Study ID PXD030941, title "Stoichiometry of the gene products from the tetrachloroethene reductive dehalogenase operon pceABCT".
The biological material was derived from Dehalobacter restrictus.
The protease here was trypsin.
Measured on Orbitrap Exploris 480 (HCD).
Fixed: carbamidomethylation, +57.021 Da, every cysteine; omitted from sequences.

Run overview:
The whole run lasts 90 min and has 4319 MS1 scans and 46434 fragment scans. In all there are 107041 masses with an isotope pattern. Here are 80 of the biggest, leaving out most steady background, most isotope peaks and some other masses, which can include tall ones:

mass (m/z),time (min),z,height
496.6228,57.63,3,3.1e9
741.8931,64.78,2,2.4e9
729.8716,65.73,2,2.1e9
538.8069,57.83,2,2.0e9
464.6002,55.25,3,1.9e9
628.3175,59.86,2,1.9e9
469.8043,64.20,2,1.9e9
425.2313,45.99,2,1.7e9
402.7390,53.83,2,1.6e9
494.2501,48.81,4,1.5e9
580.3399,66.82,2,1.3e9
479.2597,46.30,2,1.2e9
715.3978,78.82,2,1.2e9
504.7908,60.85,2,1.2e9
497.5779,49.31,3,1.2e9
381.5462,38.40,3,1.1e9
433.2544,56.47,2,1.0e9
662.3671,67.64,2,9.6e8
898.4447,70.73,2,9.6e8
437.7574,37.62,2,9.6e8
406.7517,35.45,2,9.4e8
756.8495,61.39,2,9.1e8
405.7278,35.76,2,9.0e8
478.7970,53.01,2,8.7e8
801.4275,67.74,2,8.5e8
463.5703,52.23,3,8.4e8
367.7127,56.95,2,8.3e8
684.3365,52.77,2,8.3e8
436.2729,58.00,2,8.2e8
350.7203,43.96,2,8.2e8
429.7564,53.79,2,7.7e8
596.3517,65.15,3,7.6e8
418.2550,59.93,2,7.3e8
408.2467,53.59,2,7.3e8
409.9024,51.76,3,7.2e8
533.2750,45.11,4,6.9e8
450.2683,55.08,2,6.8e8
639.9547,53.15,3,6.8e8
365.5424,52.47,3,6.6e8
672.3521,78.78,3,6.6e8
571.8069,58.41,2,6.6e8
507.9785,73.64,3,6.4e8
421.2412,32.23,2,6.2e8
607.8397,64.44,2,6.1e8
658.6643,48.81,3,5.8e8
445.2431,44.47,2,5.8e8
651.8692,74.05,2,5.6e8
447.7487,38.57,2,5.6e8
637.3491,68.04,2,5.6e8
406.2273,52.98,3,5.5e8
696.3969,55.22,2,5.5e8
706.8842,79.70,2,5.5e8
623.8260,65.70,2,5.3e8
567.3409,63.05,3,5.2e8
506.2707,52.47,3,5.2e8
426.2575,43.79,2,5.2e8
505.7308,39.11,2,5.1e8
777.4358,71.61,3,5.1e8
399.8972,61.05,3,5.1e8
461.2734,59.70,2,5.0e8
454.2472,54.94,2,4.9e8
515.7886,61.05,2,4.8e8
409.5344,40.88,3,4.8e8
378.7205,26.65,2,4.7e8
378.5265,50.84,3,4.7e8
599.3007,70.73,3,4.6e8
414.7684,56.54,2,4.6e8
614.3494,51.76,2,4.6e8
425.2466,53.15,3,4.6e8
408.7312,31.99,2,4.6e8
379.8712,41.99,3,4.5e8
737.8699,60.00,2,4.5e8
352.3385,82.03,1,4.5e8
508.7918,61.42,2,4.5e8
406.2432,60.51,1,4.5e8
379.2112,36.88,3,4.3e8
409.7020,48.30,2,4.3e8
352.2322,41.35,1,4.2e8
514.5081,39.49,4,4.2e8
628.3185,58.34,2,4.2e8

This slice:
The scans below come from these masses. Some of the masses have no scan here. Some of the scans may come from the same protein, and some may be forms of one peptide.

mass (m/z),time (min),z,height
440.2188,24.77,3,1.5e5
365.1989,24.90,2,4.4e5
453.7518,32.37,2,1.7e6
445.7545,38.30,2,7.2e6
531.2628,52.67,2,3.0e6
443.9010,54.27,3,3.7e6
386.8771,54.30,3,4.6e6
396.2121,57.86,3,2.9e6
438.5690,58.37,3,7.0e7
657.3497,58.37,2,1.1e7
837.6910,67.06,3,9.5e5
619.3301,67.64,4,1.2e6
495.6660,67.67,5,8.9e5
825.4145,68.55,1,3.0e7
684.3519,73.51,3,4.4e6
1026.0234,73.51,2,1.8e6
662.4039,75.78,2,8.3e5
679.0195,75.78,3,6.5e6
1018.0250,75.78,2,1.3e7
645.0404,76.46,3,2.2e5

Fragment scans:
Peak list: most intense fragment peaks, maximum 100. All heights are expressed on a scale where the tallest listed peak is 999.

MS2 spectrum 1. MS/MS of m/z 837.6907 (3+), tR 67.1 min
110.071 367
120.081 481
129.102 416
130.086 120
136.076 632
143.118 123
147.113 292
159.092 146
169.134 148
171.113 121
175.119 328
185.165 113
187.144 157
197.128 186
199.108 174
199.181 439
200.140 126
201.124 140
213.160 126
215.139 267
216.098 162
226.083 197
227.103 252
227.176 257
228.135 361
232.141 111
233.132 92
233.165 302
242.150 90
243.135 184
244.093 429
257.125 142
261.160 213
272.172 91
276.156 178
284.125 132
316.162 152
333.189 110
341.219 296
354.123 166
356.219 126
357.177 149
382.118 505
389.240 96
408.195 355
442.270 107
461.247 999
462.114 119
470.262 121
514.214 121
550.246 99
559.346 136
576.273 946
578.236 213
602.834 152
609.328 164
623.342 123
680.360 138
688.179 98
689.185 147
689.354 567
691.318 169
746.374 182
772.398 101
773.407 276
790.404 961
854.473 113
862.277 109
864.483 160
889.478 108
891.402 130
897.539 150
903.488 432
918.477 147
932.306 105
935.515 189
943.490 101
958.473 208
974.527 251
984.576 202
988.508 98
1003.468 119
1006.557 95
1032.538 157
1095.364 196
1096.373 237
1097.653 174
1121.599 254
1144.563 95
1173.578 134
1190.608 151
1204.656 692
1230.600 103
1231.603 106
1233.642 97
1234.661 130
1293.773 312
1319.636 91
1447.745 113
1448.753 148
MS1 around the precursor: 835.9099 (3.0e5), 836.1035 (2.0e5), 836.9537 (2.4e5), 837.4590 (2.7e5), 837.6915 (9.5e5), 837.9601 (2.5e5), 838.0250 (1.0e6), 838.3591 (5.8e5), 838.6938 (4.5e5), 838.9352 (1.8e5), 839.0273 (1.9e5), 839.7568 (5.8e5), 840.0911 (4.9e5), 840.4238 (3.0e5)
Best candidate: not identified

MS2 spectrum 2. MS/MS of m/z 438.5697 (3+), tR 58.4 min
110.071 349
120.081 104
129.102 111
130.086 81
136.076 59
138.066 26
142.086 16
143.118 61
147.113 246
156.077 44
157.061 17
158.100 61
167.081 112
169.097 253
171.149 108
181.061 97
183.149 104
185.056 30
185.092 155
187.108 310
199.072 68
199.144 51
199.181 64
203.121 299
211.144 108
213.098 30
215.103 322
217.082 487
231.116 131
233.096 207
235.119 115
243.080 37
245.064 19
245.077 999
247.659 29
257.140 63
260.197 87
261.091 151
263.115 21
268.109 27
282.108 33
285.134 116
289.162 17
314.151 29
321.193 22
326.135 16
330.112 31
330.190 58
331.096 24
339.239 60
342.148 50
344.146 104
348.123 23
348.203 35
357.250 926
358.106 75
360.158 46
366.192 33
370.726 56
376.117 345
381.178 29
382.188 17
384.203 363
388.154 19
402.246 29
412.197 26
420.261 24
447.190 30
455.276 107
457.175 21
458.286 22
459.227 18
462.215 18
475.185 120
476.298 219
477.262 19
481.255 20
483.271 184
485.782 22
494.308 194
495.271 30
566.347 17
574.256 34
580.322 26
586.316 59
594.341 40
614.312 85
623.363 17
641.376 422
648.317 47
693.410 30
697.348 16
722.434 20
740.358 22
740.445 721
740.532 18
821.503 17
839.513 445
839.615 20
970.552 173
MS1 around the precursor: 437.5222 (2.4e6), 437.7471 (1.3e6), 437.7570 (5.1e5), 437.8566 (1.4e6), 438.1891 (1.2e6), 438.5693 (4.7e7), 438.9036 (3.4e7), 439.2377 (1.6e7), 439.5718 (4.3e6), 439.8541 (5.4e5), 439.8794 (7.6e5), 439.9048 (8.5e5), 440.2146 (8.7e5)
Best candidate: VDEMVVFHPLK [99%]
Protein: AAA domain-containing protein (GQ588_02575, A0A857DFM6)
Fragment matches:
110.071 → immonium H
120.081 → immonium F
129.102 → y1-H2O
130.086 → y1-NH3
147.113 → y1
171.149 → VV-CO internal
183.149 → PL-CO internal
187.108 → a2
199.144 → VV internal
203.121 → MV-CO internal
211.144 → PL internal
215.103 → b2
217.082 → DE-CO internal
231.116 → MV internal
233.096 → EM-CO internal
235.119 → HP internal
243.080 → EM-H2O internal
245.077 → DE internal
247.659 → y4²⁺
257.140 → FH-CO internal
260.197 → y2
261.091 → EM internal
285.134 → FH internal
321.193 → y5²⁺
326.135 → b3-H2O
339.239 → y3-H2O
342.148 → EMV-H2O internal
344.146 → b3
348.203 → HPL internal
357.250 → y3
358.106 → DEM-H2O internal
360.158 → EMV internal
370.726 → y6²⁺
376.117 → DEM internal
382.188 → FHP internal
384.203 → VFH internal
420.261 → y7²⁺
447.190 → a4
457.175 → b4-H2O
459.227 → EMVV internal
475.185 → b4
476.298 → y4-H2O
481.255 → VFHP internal
483.271 → VVFH internal
485.782 → y8²⁺
494.308 → y4
495.271 → FHPL internal
574.256 → b5
641.376 → y5
740.445 → y6
839.513 → y7
970.552 → y8

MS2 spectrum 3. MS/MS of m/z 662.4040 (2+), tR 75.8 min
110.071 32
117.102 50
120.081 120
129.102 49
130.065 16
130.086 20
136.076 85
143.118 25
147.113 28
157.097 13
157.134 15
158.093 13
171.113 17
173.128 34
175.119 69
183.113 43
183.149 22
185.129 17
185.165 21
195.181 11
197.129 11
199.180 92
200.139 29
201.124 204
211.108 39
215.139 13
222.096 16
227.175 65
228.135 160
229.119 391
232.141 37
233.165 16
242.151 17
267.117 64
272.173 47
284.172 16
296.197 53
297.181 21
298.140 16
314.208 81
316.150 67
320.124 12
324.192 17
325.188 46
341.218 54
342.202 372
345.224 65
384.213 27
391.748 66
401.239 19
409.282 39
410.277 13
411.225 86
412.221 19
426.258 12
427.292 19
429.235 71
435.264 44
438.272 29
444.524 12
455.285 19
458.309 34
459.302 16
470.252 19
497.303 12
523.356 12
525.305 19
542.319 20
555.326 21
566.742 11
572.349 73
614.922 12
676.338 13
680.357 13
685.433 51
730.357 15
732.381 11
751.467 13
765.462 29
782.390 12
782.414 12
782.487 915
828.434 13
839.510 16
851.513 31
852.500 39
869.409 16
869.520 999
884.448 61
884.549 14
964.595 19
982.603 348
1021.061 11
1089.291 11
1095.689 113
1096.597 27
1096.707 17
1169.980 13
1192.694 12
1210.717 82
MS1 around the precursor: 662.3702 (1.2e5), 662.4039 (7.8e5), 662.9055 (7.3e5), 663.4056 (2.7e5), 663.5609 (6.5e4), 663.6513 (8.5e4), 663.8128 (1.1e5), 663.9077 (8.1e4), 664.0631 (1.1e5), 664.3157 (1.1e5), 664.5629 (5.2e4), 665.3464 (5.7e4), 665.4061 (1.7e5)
Best candidate: IDLLSPLNILGR [99%]
Protein: Exodeoxyribonuclease 7 large subunit (xseA, A0A857DJ55)
Fragment matches:
143.118 → LG-CO internal
158.093 → y1-NH3
171.113 → LG internal
175.119 → y1
199.180 → LL-CO internal
200.139 → LN-CO internal
201.124 → a2
211.108 → b2-H2O
227.175 → LL internal
228.135 → LN internal
229.119 → b2
232.141 → y2
314.208 → a3
324.192 → b3-H2O
325.188 → PLN internal
341.218 → LNI internal
342.202 → b3
345.224 → y3
391.748 → y7²⁺
412.221 → SPLN internal
426.258 → y8-H2O²⁺
427.292 → a4
429.235 → DLLS internal
435.264 → y8²⁺
438.272 → PLNI internal
455.285 → b4
458.309 → y4
542.319 → b5
555.326 → y5-NH3
572.349 → y5
685.433 → y6
765.462 → y7-NH3
782.487 → y7
851.513 → y8-H2O
852.500 → y8-NH3
869.520 → y8
964.595 → y9-H2O
982.603 → y9
1095.689 → y10
1192.694 → y11-H2O
1210.717 → y11

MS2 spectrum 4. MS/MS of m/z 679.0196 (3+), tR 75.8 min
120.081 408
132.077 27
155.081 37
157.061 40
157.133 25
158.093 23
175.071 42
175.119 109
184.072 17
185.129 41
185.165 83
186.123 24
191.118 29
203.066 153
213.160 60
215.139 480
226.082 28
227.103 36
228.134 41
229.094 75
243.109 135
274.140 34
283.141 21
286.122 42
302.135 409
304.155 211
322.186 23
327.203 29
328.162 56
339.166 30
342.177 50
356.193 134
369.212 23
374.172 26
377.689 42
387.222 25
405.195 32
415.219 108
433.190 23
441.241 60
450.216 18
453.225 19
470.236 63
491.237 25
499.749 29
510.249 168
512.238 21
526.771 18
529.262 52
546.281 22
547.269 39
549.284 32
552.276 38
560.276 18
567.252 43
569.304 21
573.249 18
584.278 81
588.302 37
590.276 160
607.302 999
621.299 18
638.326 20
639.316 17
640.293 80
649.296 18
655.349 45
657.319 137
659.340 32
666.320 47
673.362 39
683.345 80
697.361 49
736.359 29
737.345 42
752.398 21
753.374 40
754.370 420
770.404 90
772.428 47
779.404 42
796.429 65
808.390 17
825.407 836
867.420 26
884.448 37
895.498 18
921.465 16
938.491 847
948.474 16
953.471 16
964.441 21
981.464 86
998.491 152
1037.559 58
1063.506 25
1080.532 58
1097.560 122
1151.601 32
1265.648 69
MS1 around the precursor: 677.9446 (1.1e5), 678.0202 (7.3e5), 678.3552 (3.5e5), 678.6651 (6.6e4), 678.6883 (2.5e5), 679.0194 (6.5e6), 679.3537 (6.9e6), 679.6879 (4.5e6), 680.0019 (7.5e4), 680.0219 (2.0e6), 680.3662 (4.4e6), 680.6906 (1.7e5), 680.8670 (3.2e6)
Best candidate: SDVINQINNVLAFPGMFR [99%]
Fragment matches:
120.081 → immonium F
155.081 → PG internal
157.133 → LA-CO internal
158.093 → y1-NH3
175.071 → a2
175.119 → y1
185.129 → LA internal
185.165 → VI-CO internal
203.066 → b2
213.160 → VI internal
228.134 → IN internal
229.094 → NN internal
243.109 → NQ internal
274.140 → a3
286.122 → PGM internal
302.135 → b3
304.155 → y5²⁺
322.186 → y2
327.203 → VIN internal
328.162 → NNV internal
342.177 → INN internal
356.193 → INQ internal
377.689 → y6²⁺
387.222 → a4
415.219 → b4
433.190 → FPGM internal
453.225 → y3
470.236 → NQIN internal
510.249 → y4
512.238 → b5-NH3
529.262 → b5
590.276 → y5-NH3
607.302 → y5
639.316 → b6-H2O
640.293 → b6-NH3
657.319 → b6
737.345 → y6-NH3
752.398 → b7-H2O
753.374 → b7-NH3
754.370 → y6
770.404 → b7
825.407 → y7
867.420 → b8-NH3
884.448 → b8
921.465 → y8-NH3
938.491 → y8
981.464 → b9-NH3
998.491 → b9
1037.559 → y9
1080.532 → b10-NH3
1097.560 → b10
1151.601 → y10
1265.648 → y11

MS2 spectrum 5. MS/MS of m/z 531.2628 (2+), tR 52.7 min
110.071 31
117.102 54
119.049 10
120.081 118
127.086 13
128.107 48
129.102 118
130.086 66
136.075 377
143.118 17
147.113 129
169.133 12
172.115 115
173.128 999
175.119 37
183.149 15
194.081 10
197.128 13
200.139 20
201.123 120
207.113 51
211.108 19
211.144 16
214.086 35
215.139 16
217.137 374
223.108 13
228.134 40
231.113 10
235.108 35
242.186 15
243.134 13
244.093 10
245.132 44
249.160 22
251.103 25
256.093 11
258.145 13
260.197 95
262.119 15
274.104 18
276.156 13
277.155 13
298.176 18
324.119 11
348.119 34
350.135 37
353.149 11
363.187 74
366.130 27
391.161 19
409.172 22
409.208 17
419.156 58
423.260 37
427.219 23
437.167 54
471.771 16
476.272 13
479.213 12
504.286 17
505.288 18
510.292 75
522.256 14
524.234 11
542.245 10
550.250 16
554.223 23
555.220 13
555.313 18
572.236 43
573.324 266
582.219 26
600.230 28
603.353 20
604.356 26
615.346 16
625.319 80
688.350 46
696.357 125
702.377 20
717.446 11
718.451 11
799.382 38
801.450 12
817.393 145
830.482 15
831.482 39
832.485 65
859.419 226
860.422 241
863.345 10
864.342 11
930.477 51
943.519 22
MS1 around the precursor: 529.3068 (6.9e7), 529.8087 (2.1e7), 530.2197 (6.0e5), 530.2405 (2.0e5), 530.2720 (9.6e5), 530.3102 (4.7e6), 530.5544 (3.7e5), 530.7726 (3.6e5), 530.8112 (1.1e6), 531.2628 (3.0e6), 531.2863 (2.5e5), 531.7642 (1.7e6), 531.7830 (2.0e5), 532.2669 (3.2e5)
Best candidate: MIEDPLSEK [99%]
Protein: AAA domain-containing protein (GQ588_02575, A0A857DFM6)
Fragment matches:
129.102 → y1-H2O
130.086 → y1-NH3
147.113 → y1
217.137 → a2
245.132 → b2
258.145 → y2-H2O
276.156 → y2
298.176 → PLS internal
363.187 → y3
427.219 → PLSE internal
476.272 → y4
522.256 → p-H2O²⁺
555.313 → y5-H2O
573.324 → y5
688.350 → y6
799.382 → y7-H2O
817.393 → y7
930.477 → y8
Further peaks fit a co-eluting peptide: SIYADSYLK, charge 2, m/z 530.27; its peaks: b2 201.123, y2 260.197, y3 423.260, y4 510.292, b5 550.250, y5 625.319, y6 696.357, y7 859.419

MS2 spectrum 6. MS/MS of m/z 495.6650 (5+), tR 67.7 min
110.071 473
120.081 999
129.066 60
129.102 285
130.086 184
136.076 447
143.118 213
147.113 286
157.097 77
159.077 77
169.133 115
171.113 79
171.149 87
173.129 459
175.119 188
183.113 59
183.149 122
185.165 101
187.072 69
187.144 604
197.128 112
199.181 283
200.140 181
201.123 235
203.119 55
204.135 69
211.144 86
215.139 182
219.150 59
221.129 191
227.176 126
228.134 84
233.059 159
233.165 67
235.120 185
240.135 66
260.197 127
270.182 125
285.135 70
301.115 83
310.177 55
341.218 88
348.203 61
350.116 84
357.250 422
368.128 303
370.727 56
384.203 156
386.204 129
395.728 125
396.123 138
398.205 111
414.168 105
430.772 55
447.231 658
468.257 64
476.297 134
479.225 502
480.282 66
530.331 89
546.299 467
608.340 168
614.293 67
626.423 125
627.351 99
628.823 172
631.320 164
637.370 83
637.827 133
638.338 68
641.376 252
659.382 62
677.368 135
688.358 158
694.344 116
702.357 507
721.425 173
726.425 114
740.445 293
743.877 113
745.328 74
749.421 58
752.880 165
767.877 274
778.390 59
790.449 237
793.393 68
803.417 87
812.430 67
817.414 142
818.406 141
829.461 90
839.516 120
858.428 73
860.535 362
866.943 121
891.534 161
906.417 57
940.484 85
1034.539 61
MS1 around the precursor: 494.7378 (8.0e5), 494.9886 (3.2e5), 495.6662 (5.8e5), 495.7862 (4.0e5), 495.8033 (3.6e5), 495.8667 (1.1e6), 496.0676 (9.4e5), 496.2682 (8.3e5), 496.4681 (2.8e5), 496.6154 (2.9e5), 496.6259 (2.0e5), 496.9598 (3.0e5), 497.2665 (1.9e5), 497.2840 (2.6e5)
Compared with scan 2, this peptide measures about 1160.60 Da heavier. The peaks in common include that scan's y1, y2, y3, y5, y6, y6²⁺ and y7.
Best candidate: TFRPEFLNRVDEMVVFHPLK [99%]
Protein: AAA domain-containing protein (GQ588_02575, A0A857DFM6)
Fragment matches:
110.071 → immonium H
120.081 → immonium F
129.102 → y1-H2O
130.086 → y1-NH3
147.113 → y1
203.119 → b3²⁺
221.129 → a2
260.197 → y2
348.203 → HPL internal
357.250 → y3
370.727 → y6²⁺
384.203 → VFH internal
476.297 → y4-H2O
614.293 → b5-NH3
631.320 → b5
641.376 → y5
688.358 → b11²⁺
740.445 → y6
743.877 → b12-H2O²⁺
752.880 → b12²⁺
778.390 → b6
818.406 → b13²⁺
839.516 → y7

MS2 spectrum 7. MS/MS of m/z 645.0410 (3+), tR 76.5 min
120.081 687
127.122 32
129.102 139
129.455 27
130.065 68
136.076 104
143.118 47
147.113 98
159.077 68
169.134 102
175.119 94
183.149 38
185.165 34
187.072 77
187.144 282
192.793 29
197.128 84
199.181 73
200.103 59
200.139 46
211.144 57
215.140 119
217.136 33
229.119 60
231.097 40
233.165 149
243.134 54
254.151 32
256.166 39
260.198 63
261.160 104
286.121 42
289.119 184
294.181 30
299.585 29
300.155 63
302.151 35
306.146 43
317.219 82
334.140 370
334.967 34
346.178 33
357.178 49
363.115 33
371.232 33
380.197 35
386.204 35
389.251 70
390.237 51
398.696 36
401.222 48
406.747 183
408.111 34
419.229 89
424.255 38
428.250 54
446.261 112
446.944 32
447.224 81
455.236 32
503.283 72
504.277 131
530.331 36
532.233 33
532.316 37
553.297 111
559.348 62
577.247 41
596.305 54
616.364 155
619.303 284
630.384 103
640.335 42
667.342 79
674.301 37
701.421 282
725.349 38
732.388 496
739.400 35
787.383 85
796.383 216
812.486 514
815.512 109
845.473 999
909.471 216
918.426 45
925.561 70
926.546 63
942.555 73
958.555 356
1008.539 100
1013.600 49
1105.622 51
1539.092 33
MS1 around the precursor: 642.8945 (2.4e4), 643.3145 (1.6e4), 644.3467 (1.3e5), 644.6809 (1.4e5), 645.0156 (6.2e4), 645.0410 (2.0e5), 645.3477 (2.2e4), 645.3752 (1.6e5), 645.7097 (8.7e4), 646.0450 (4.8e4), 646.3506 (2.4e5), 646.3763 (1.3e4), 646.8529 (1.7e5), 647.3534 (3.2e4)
Best candidate: APTPSAAAELVIPVLNELK [98%]
Protein: Exodeoxyribonuclease 7 large subunit (xseA, A0A857DJ55)
Fragment matches:
129.102 → y1-H2O
147.113 → y1
260.198 → y2
371.232 → y3-H2O
406.747 → y7²⁺
503.283 → y4
596.305 → b7
616.364 → y5
667.342 → b8
796.383 → b9
812.486 → y7
909.471 → b10
1008.539 → b11

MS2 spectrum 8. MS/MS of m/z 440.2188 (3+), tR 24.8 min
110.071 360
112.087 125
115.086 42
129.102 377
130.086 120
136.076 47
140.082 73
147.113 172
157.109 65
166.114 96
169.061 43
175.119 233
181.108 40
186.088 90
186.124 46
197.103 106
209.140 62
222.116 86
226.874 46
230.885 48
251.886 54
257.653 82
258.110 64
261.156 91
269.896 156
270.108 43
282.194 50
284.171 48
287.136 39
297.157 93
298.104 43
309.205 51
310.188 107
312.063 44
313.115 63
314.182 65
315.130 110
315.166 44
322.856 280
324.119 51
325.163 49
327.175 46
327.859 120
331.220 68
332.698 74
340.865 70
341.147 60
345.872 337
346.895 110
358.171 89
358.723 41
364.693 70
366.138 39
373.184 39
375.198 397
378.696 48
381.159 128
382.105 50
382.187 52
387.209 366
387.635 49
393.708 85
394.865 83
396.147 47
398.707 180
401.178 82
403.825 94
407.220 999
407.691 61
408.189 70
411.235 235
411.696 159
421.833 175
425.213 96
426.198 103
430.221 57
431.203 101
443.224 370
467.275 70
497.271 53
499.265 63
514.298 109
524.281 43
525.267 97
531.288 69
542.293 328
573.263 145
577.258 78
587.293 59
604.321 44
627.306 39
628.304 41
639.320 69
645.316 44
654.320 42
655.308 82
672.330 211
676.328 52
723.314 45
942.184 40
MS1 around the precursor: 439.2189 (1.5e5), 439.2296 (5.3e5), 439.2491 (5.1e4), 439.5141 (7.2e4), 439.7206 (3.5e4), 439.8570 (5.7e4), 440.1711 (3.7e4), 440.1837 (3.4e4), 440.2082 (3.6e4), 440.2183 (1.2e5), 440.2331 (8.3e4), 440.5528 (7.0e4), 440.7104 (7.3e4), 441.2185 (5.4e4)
Best candidate: no reliable match

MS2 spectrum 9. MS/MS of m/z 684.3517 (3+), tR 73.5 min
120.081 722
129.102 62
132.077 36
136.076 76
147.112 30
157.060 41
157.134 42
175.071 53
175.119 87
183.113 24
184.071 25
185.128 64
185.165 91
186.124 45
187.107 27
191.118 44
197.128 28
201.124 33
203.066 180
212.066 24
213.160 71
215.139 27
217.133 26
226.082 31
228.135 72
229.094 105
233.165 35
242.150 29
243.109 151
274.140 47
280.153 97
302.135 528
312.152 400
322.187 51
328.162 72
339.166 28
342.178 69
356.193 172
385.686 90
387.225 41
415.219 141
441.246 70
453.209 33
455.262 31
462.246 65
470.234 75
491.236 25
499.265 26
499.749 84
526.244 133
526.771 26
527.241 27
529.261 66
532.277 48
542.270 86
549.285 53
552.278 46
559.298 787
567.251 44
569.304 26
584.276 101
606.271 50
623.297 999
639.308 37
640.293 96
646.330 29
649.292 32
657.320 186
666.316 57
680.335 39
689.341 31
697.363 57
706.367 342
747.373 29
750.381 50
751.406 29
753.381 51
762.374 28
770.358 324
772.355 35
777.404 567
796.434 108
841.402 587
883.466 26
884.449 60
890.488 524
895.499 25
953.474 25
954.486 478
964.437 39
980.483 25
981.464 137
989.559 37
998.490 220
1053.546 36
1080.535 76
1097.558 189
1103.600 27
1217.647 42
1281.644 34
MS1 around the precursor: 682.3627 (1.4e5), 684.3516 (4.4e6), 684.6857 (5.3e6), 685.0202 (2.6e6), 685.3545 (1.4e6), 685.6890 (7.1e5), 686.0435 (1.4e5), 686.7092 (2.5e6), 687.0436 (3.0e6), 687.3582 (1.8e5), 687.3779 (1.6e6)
Compared with scan 4, this peptide measures about 16.00 Da heavier. Shared peaks include scan 4's b4, b5, b6, b8, b9, b10, y1 and y2. Moved by the same mass, divided by the ion's charge: scan 4's y4 to 526.244, y5 to 623.297, y5²⁺ to 312.152, y6 to 770.358, y6²⁺ to 385.686.
Best candidate: SDVINQINNVLAFPGM[+15.9949]FR [99%]
Fragment matches:
120.081 → immonium F
157.134 → LA-CO internal
175.071 → a2
175.119 → y1
185.128 → LA internal
185.165 → VI-CO internal
203.066 → b2
213.160 → VI internal
228.135 → IN internal
229.094 → NN internal
242.150 → QI internal
243.109 → NQ internal
274.140 → a3
280.153 → y5-CH4SO²⁺
302.135 → b3
312.152 → y5²⁺
322.187 → y2
328.162 → NNV internal
342.178 → INN internal
356.193 → INQ internal
385.686 → y6²⁺
387.225 → a4
415.219 → b4
441.246 → INNV internal
455.262 → VINQ internal
462.246 → y4-CH4SO
470.234 → NQIN internal
526.244 → y4
529.261 → b5
559.298 → y5-CH4SO
606.271 → y5-NH3
623.297 → y5
639.308 → b6-H2O
640.293 → b6-NH3
657.320 → b6
706.367 → y6-CH4SO
753.381 → b7-NH3
770.358 → y6
777.404 → y7-CH4SO
841.402 → y7
884.449 → b8
890.488 → y8-CH4SO
954.486 → y8
980.483 → b9-H2O
981.464 → b9-NH3
989.559 → y9-CH4SO
998.490 → b9
1053.546 → y9
1080.535 → b10-NH3
1097.558 → b10
1103.600 → y10-CH4SO
1217.647 → y11-CH4SO
1281.644 → y11

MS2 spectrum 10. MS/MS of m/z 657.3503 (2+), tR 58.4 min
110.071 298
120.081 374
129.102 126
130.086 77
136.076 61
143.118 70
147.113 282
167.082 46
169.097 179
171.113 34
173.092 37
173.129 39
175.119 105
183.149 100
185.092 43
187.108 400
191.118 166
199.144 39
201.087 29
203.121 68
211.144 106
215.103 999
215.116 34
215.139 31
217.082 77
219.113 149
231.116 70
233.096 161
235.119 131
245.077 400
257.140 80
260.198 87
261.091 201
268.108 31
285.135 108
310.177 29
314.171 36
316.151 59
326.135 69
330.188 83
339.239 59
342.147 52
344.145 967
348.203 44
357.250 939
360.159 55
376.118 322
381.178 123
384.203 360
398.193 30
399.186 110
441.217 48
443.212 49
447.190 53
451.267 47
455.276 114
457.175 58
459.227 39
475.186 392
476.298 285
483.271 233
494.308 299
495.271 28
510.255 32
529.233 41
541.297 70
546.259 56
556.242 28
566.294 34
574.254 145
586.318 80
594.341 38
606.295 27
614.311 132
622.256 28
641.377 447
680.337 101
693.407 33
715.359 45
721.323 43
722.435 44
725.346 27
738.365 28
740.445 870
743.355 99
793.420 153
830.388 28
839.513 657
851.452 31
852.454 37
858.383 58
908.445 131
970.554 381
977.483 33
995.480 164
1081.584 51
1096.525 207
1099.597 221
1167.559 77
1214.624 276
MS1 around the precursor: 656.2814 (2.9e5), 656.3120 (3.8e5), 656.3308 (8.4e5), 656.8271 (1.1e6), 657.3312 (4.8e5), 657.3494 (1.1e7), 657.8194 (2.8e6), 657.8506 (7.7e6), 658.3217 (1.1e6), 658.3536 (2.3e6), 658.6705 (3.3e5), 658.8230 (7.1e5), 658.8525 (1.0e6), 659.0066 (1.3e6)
Same neutral mass as scan 2, in a different charge state and at about the same time. Recurring here: scan 2's y1, y2, y3, y4, y5, y6, y7 and y8.
Best candidate: VDEMVVFHPLK [99%]
Protein: AAA domain-containing protein (GQ588_02575, A0A857DFM6)
Fragment matches:
110.071 → immonium H
120.081 → immonium F
129.102 → y1-H2O
130.086 → y1-NH3
147.113 → y1
183.149 → PL-CO internal
187.108 → a2
199.144 → VV internal
203.121 → MV-CO internal
211.144 → PL internal
215.103 → b2
217.082 → DE-CO internal
231.116 → MV internal
233.096 → EM-CO internal
235.119 → HP internal
245.077 → DE internal
257.140 → FH-CO internal
260.198 → y2
261.091 → EM internal
285.135 → FH internal
316.151 → a3
326.135 → b3-H2O
339.239 → y3-H2O
342.147 → EMV-H2O internal
344.145 → b3
348.203 → HPL internal
357.250 → y3
360.159 → EMV internal
376.118 → DEM internal
384.203 → VFH internal
447.190 → a4
457.175 → b4-H2O
459.227 → EMVV internal
475.186 → b4
476.298 → y4-H2O
483.271 → VVFH internal
494.308 → y4
495.271 → FHPL internal
541.297 → y9-H2O²⁺
546.259 → a5
556.242 → b5-H2O
574.254 → b5
641.377 → y5
740.445 → y6
839.513 → y7
970.554 → y8
1081.584 → y9-H2O
1099.597 → y9
1214.624 → y10
Further peaks fit a co-eluting peptide: FATSDLNDLYR, charge 2, m/z 657.82; its peaks: y1 175.119, b2 219.113, y3 451.267, y4 566.294, y5 680.337, y6 793.420, y7 908.445, y8 995.480, y9 1096.525, y10 1167.559

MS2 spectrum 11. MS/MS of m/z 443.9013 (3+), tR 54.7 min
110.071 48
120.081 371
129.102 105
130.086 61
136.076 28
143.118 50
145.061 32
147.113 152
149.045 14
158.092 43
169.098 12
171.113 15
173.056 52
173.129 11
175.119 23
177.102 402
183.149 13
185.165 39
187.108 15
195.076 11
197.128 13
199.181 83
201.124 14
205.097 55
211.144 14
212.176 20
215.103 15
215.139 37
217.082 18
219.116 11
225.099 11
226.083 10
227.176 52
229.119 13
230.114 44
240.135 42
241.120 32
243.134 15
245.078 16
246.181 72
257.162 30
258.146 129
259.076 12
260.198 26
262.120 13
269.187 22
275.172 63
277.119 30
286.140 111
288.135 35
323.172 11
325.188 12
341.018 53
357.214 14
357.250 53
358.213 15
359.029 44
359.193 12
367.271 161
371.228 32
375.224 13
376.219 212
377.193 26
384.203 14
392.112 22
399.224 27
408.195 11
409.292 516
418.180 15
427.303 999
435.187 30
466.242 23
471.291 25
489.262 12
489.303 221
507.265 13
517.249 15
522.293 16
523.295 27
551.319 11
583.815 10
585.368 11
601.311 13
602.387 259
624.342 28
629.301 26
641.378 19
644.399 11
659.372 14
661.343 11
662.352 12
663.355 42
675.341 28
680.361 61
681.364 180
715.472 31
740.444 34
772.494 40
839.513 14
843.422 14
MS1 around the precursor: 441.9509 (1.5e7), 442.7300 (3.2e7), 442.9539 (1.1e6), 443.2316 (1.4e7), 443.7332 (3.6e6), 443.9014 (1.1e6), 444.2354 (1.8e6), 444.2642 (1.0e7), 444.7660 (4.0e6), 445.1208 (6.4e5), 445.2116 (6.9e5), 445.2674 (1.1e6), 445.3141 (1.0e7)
Against scan 2, this peptide measures about 15.99 Da heavier. The peaks in common include scan 2's b2, y1, y2, y3, y5, y6 and y7.
Best candidate: VDEM[+15.9949]VVFHPLK [90%]
Protein: AAA domain-containing protein (GQ588_02575, A0A857DFM6)
Fragment matches:
110.071 → immonium H
120.081 → immonium F
129.102 → y1-H2O
130.086 → y1-NH3
147.113 → y1
187.108 → a2
215.103 → b2
260.198 → y2
357.250 → y3
641.378 → y5
740.444 → y6
839.513 → y7

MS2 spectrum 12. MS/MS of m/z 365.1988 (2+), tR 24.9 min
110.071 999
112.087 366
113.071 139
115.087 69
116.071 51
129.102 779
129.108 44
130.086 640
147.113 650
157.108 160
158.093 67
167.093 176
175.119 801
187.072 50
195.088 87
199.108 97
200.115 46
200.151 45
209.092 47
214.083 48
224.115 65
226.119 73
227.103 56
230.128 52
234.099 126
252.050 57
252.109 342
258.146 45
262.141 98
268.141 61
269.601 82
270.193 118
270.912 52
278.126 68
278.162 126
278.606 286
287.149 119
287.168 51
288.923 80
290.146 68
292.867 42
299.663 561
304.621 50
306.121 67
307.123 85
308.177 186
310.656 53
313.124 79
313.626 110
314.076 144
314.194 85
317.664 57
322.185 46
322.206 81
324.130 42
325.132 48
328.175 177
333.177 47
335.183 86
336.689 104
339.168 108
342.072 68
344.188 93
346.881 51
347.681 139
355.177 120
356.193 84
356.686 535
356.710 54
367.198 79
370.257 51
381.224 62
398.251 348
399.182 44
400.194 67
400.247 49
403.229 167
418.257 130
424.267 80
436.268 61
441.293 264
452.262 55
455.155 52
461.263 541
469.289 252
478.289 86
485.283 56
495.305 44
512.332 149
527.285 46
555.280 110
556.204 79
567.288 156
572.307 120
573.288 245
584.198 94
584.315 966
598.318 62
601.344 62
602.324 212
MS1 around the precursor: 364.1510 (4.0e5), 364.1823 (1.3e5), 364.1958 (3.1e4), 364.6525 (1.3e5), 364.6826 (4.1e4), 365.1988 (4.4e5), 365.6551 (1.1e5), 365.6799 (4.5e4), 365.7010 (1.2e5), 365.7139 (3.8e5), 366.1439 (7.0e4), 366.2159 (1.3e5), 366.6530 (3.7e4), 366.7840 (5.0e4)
Best candidate: unidentified

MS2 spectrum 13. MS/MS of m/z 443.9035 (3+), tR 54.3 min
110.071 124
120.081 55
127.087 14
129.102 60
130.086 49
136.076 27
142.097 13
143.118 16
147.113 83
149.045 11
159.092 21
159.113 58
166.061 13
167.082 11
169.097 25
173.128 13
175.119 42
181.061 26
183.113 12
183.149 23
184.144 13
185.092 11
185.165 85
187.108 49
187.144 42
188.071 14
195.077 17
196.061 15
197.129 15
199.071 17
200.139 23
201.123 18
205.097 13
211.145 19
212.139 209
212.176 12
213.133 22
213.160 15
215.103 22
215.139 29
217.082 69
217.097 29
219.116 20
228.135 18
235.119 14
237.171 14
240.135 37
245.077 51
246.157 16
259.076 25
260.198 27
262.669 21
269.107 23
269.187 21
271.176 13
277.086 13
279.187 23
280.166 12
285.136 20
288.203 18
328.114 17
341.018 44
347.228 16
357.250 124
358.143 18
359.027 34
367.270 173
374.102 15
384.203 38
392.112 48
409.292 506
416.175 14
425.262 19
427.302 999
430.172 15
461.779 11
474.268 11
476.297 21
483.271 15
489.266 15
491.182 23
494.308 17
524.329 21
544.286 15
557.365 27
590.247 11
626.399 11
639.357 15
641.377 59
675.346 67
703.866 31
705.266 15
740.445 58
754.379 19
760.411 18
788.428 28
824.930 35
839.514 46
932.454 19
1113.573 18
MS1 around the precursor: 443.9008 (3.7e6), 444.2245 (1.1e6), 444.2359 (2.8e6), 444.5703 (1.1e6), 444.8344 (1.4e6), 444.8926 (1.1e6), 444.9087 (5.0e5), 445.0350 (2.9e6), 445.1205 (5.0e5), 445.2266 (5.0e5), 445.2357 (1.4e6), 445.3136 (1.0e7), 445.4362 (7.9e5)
The same precursor as scan 11 and at about the same time. The peaks in common include that scan's b2, y1, y2, y3, y5, y6 and y7.
Best candidate: VDEM[+15.9949]VVFHPLK [90%]
Protein: AAA domain-containing protein (GQ588_02575, A0A857DFM6)
Fragment matches:
110.071 → immonium H
120.081 → immonium F
129.102 → y1-H2O
130.086 → y1-NH3
147.113 → y1
187.108 → a2
215.103 → b2
260.198 → y2
357.250 → y3
476.297 → y4-H2O
491.182 → b4
494.308 → y4
590.247 → b5
641.377 → y5
740.445 → y6
839.514 → y7
Further peaks fit a co-eluting peptide: IDETIELHRPYVDDVHIR, charge 5, m/z 444.83; its peaks: y1 175.119, y2 288.203, y3 425.262, y4 524.329, y5 639.357, y6 754.379, y9 1113.573

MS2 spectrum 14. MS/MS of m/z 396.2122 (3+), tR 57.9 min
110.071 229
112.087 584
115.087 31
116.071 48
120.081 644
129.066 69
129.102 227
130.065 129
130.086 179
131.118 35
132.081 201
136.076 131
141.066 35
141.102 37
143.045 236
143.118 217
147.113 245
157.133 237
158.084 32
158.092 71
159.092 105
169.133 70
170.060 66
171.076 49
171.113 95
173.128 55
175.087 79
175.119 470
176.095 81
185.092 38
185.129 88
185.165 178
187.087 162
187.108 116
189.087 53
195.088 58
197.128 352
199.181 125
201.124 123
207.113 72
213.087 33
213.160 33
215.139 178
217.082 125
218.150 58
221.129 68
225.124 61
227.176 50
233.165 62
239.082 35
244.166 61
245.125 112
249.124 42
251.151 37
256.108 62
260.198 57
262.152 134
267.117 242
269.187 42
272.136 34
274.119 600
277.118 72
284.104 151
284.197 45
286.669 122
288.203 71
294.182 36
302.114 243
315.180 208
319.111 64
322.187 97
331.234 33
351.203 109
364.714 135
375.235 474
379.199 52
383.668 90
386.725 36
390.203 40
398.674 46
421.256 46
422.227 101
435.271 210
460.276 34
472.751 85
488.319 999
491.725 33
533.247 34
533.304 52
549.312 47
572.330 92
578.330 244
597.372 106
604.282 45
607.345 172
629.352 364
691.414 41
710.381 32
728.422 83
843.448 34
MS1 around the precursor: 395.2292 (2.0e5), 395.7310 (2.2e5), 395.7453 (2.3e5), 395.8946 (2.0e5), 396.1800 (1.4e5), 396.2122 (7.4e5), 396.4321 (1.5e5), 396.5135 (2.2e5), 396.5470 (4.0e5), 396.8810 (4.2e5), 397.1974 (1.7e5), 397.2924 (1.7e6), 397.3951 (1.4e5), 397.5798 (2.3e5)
Best candidate: ELTDVGHLFR [99%]
Protein: MarR family transcriptional regulator (GQ588_06800, A0A857DIN7)
Fragment matches:
110.071 → immonium H
112.087 → immonium R-NH3
120.081 → immonium F
158.092 → y1-NH3
175.119 → y1
215.139 → a2
225.124 → b2-H2O
286.669 → y4²⁺
315.180 → y5²⁺
322.187 → y2
364.714 → y6²⁺
422.227 → y7²⁺
435.271 → y3
472.751 → y8²⁺
572.330 → y4
629.352 → y5
728.422 → y6
843.448 → y7

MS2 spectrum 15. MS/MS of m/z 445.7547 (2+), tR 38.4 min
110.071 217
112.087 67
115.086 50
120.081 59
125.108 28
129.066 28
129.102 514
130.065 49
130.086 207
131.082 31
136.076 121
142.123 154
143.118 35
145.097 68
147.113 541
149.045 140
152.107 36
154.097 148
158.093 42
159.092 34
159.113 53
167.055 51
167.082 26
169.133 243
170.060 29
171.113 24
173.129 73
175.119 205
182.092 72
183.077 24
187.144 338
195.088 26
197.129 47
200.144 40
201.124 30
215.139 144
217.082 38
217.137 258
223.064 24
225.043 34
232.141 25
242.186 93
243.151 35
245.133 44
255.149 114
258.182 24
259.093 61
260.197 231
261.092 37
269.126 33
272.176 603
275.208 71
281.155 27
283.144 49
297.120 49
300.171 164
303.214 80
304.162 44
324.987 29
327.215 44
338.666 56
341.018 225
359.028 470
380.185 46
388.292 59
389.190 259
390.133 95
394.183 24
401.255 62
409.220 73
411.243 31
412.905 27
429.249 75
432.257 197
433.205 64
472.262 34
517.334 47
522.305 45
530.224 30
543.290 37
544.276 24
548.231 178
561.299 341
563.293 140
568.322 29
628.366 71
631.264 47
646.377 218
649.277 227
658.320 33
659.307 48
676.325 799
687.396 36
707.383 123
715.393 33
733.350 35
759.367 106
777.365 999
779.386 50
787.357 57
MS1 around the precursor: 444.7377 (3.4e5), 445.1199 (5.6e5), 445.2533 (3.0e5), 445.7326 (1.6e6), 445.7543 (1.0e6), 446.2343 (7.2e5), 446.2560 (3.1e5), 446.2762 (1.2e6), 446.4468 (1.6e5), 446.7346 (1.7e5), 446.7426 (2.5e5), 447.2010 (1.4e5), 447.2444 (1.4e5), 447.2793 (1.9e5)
Best candidate: IMEELKK [90%]
Protein: AAA domain-containing protein (GQ588_02575, A0A857DFM6)
Fragment matches:
129.102 → y1-H2O
130.086 → y1-NH3
147.113 → y1
217.137 → a2
245.133 → b2
258.182 → y2-NH3
275.208 → y2
388.292 → y3
517.334 → y4
628.366 → y5-H2O
646.377 → y5
Further peaks fit a co-eluting peptide: LGRPSGFR, charge 2, m/z 445.25; its peaks: b2 171.113, y1 175.119, b3 327.215, y5 563.293, b6 568.322, b7 715.393

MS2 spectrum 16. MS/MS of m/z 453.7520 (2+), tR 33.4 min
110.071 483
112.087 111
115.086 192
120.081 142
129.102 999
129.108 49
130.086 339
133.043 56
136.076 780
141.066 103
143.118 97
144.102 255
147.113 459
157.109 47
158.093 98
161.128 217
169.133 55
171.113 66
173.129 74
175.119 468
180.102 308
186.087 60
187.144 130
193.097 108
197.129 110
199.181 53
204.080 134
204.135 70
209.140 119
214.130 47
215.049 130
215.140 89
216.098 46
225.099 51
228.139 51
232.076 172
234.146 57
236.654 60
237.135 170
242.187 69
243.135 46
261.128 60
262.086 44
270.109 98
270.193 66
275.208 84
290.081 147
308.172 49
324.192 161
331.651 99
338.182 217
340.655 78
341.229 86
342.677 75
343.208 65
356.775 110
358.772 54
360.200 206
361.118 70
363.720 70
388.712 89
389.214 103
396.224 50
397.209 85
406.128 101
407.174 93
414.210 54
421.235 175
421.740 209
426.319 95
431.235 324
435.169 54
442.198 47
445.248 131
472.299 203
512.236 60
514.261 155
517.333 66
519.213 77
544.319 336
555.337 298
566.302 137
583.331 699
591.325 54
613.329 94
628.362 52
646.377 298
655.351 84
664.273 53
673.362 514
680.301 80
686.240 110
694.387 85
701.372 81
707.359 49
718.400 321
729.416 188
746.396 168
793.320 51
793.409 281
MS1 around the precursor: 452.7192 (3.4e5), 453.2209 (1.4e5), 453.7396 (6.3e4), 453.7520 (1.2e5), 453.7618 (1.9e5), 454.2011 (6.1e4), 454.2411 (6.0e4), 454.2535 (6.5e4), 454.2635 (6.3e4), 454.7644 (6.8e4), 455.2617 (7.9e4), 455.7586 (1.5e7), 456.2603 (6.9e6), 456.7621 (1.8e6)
Relative to scan 15, this peptide measures about 15.99 Da heavier. The peaks in common include scan 15's y1, y2, y4 and y5. Shifted by that mass: that scan's b2 to 261.128.
Best candidate: IM[+15.9949]EELKK [90%]
Protein: AAA domain-containing protein (GQ588_02575, A0A857DFM6)
Fragment matches:
129.102 → y1-H2O
130.086 → y1-NH3
147.113 → y1
197.129 → b2-CH4SO
261.128 → b2
275.208 → y2
397.209 → y6²⁺
517.333 → y4
519.213 → b4
628.362 → y5-H2O
646.377 → y5
729.416 → y6-CH4SO
793.409 → y6

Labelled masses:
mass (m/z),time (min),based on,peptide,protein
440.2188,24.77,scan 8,unknown,-
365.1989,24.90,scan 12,unknown,-
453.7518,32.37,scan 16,IM[+15.9949]EELKK,AAA domain-containing protein (A0A857DFM6)
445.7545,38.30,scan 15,IMEELKK,AAA domain-containing protein (A0A857DFM6)
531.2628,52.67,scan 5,MIEDPLSEK,AAA domain-containing protein (A0A857DFM6)
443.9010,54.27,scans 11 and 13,VDEM[+15.9949]VVFHPLK,AAA domain-containing protein (A0A857DFM6)
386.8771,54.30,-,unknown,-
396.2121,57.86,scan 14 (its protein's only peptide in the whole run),ELTDVGHLFR,MarR family transcriptional regulator (A0A857DIN7) (rests on one peptide)
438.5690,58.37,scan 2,VDEMVVFHPLK,AAA domain-containing protein (A0A857DFM6)
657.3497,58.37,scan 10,VDEMVVFHPLK,AAA domain-containing protein (A0A857DFM6)
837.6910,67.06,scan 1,unknown,-
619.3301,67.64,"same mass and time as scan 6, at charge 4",TFRPEFLNRVDEMVVFHPLK,AAA domain-containing protein (A0A857DFM6)
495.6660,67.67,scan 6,TFRPEFLNRVDEMVVFHPLK,AAA domain-containing protein (A0A857DFM6)
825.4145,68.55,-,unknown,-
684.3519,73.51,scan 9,SDVINQINNVLAFPGM[+15.9949]FR,-
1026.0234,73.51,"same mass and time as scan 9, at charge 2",SDVINQINNVLAFPGM[+15.9949]FR,-
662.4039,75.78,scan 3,IDLLSPLNILGR,xseA
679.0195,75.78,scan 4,SDVINQINNVLAFPGMFR,-
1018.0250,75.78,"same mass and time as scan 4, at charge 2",SDVINQINNVLAFPGMFR,-
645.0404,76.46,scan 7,APTPSAAAELVIPVLNELK,xseA

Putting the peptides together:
- Scans 2, 5, 6, 10, 11, 13, 15 and 16: 4 peptides of AAA domain-containing protein (GQ588_02575, A0A857DFM6). These scans cover residues 696-722 and 779-787 of its 827 residues.
- Scans 3 and 7: 2 peptides of Exodeoxyribonuclease 7 large subunit (xseA, A0A857DJ55). These scans cover residues 252-270 and 347-358 of its 415 residues.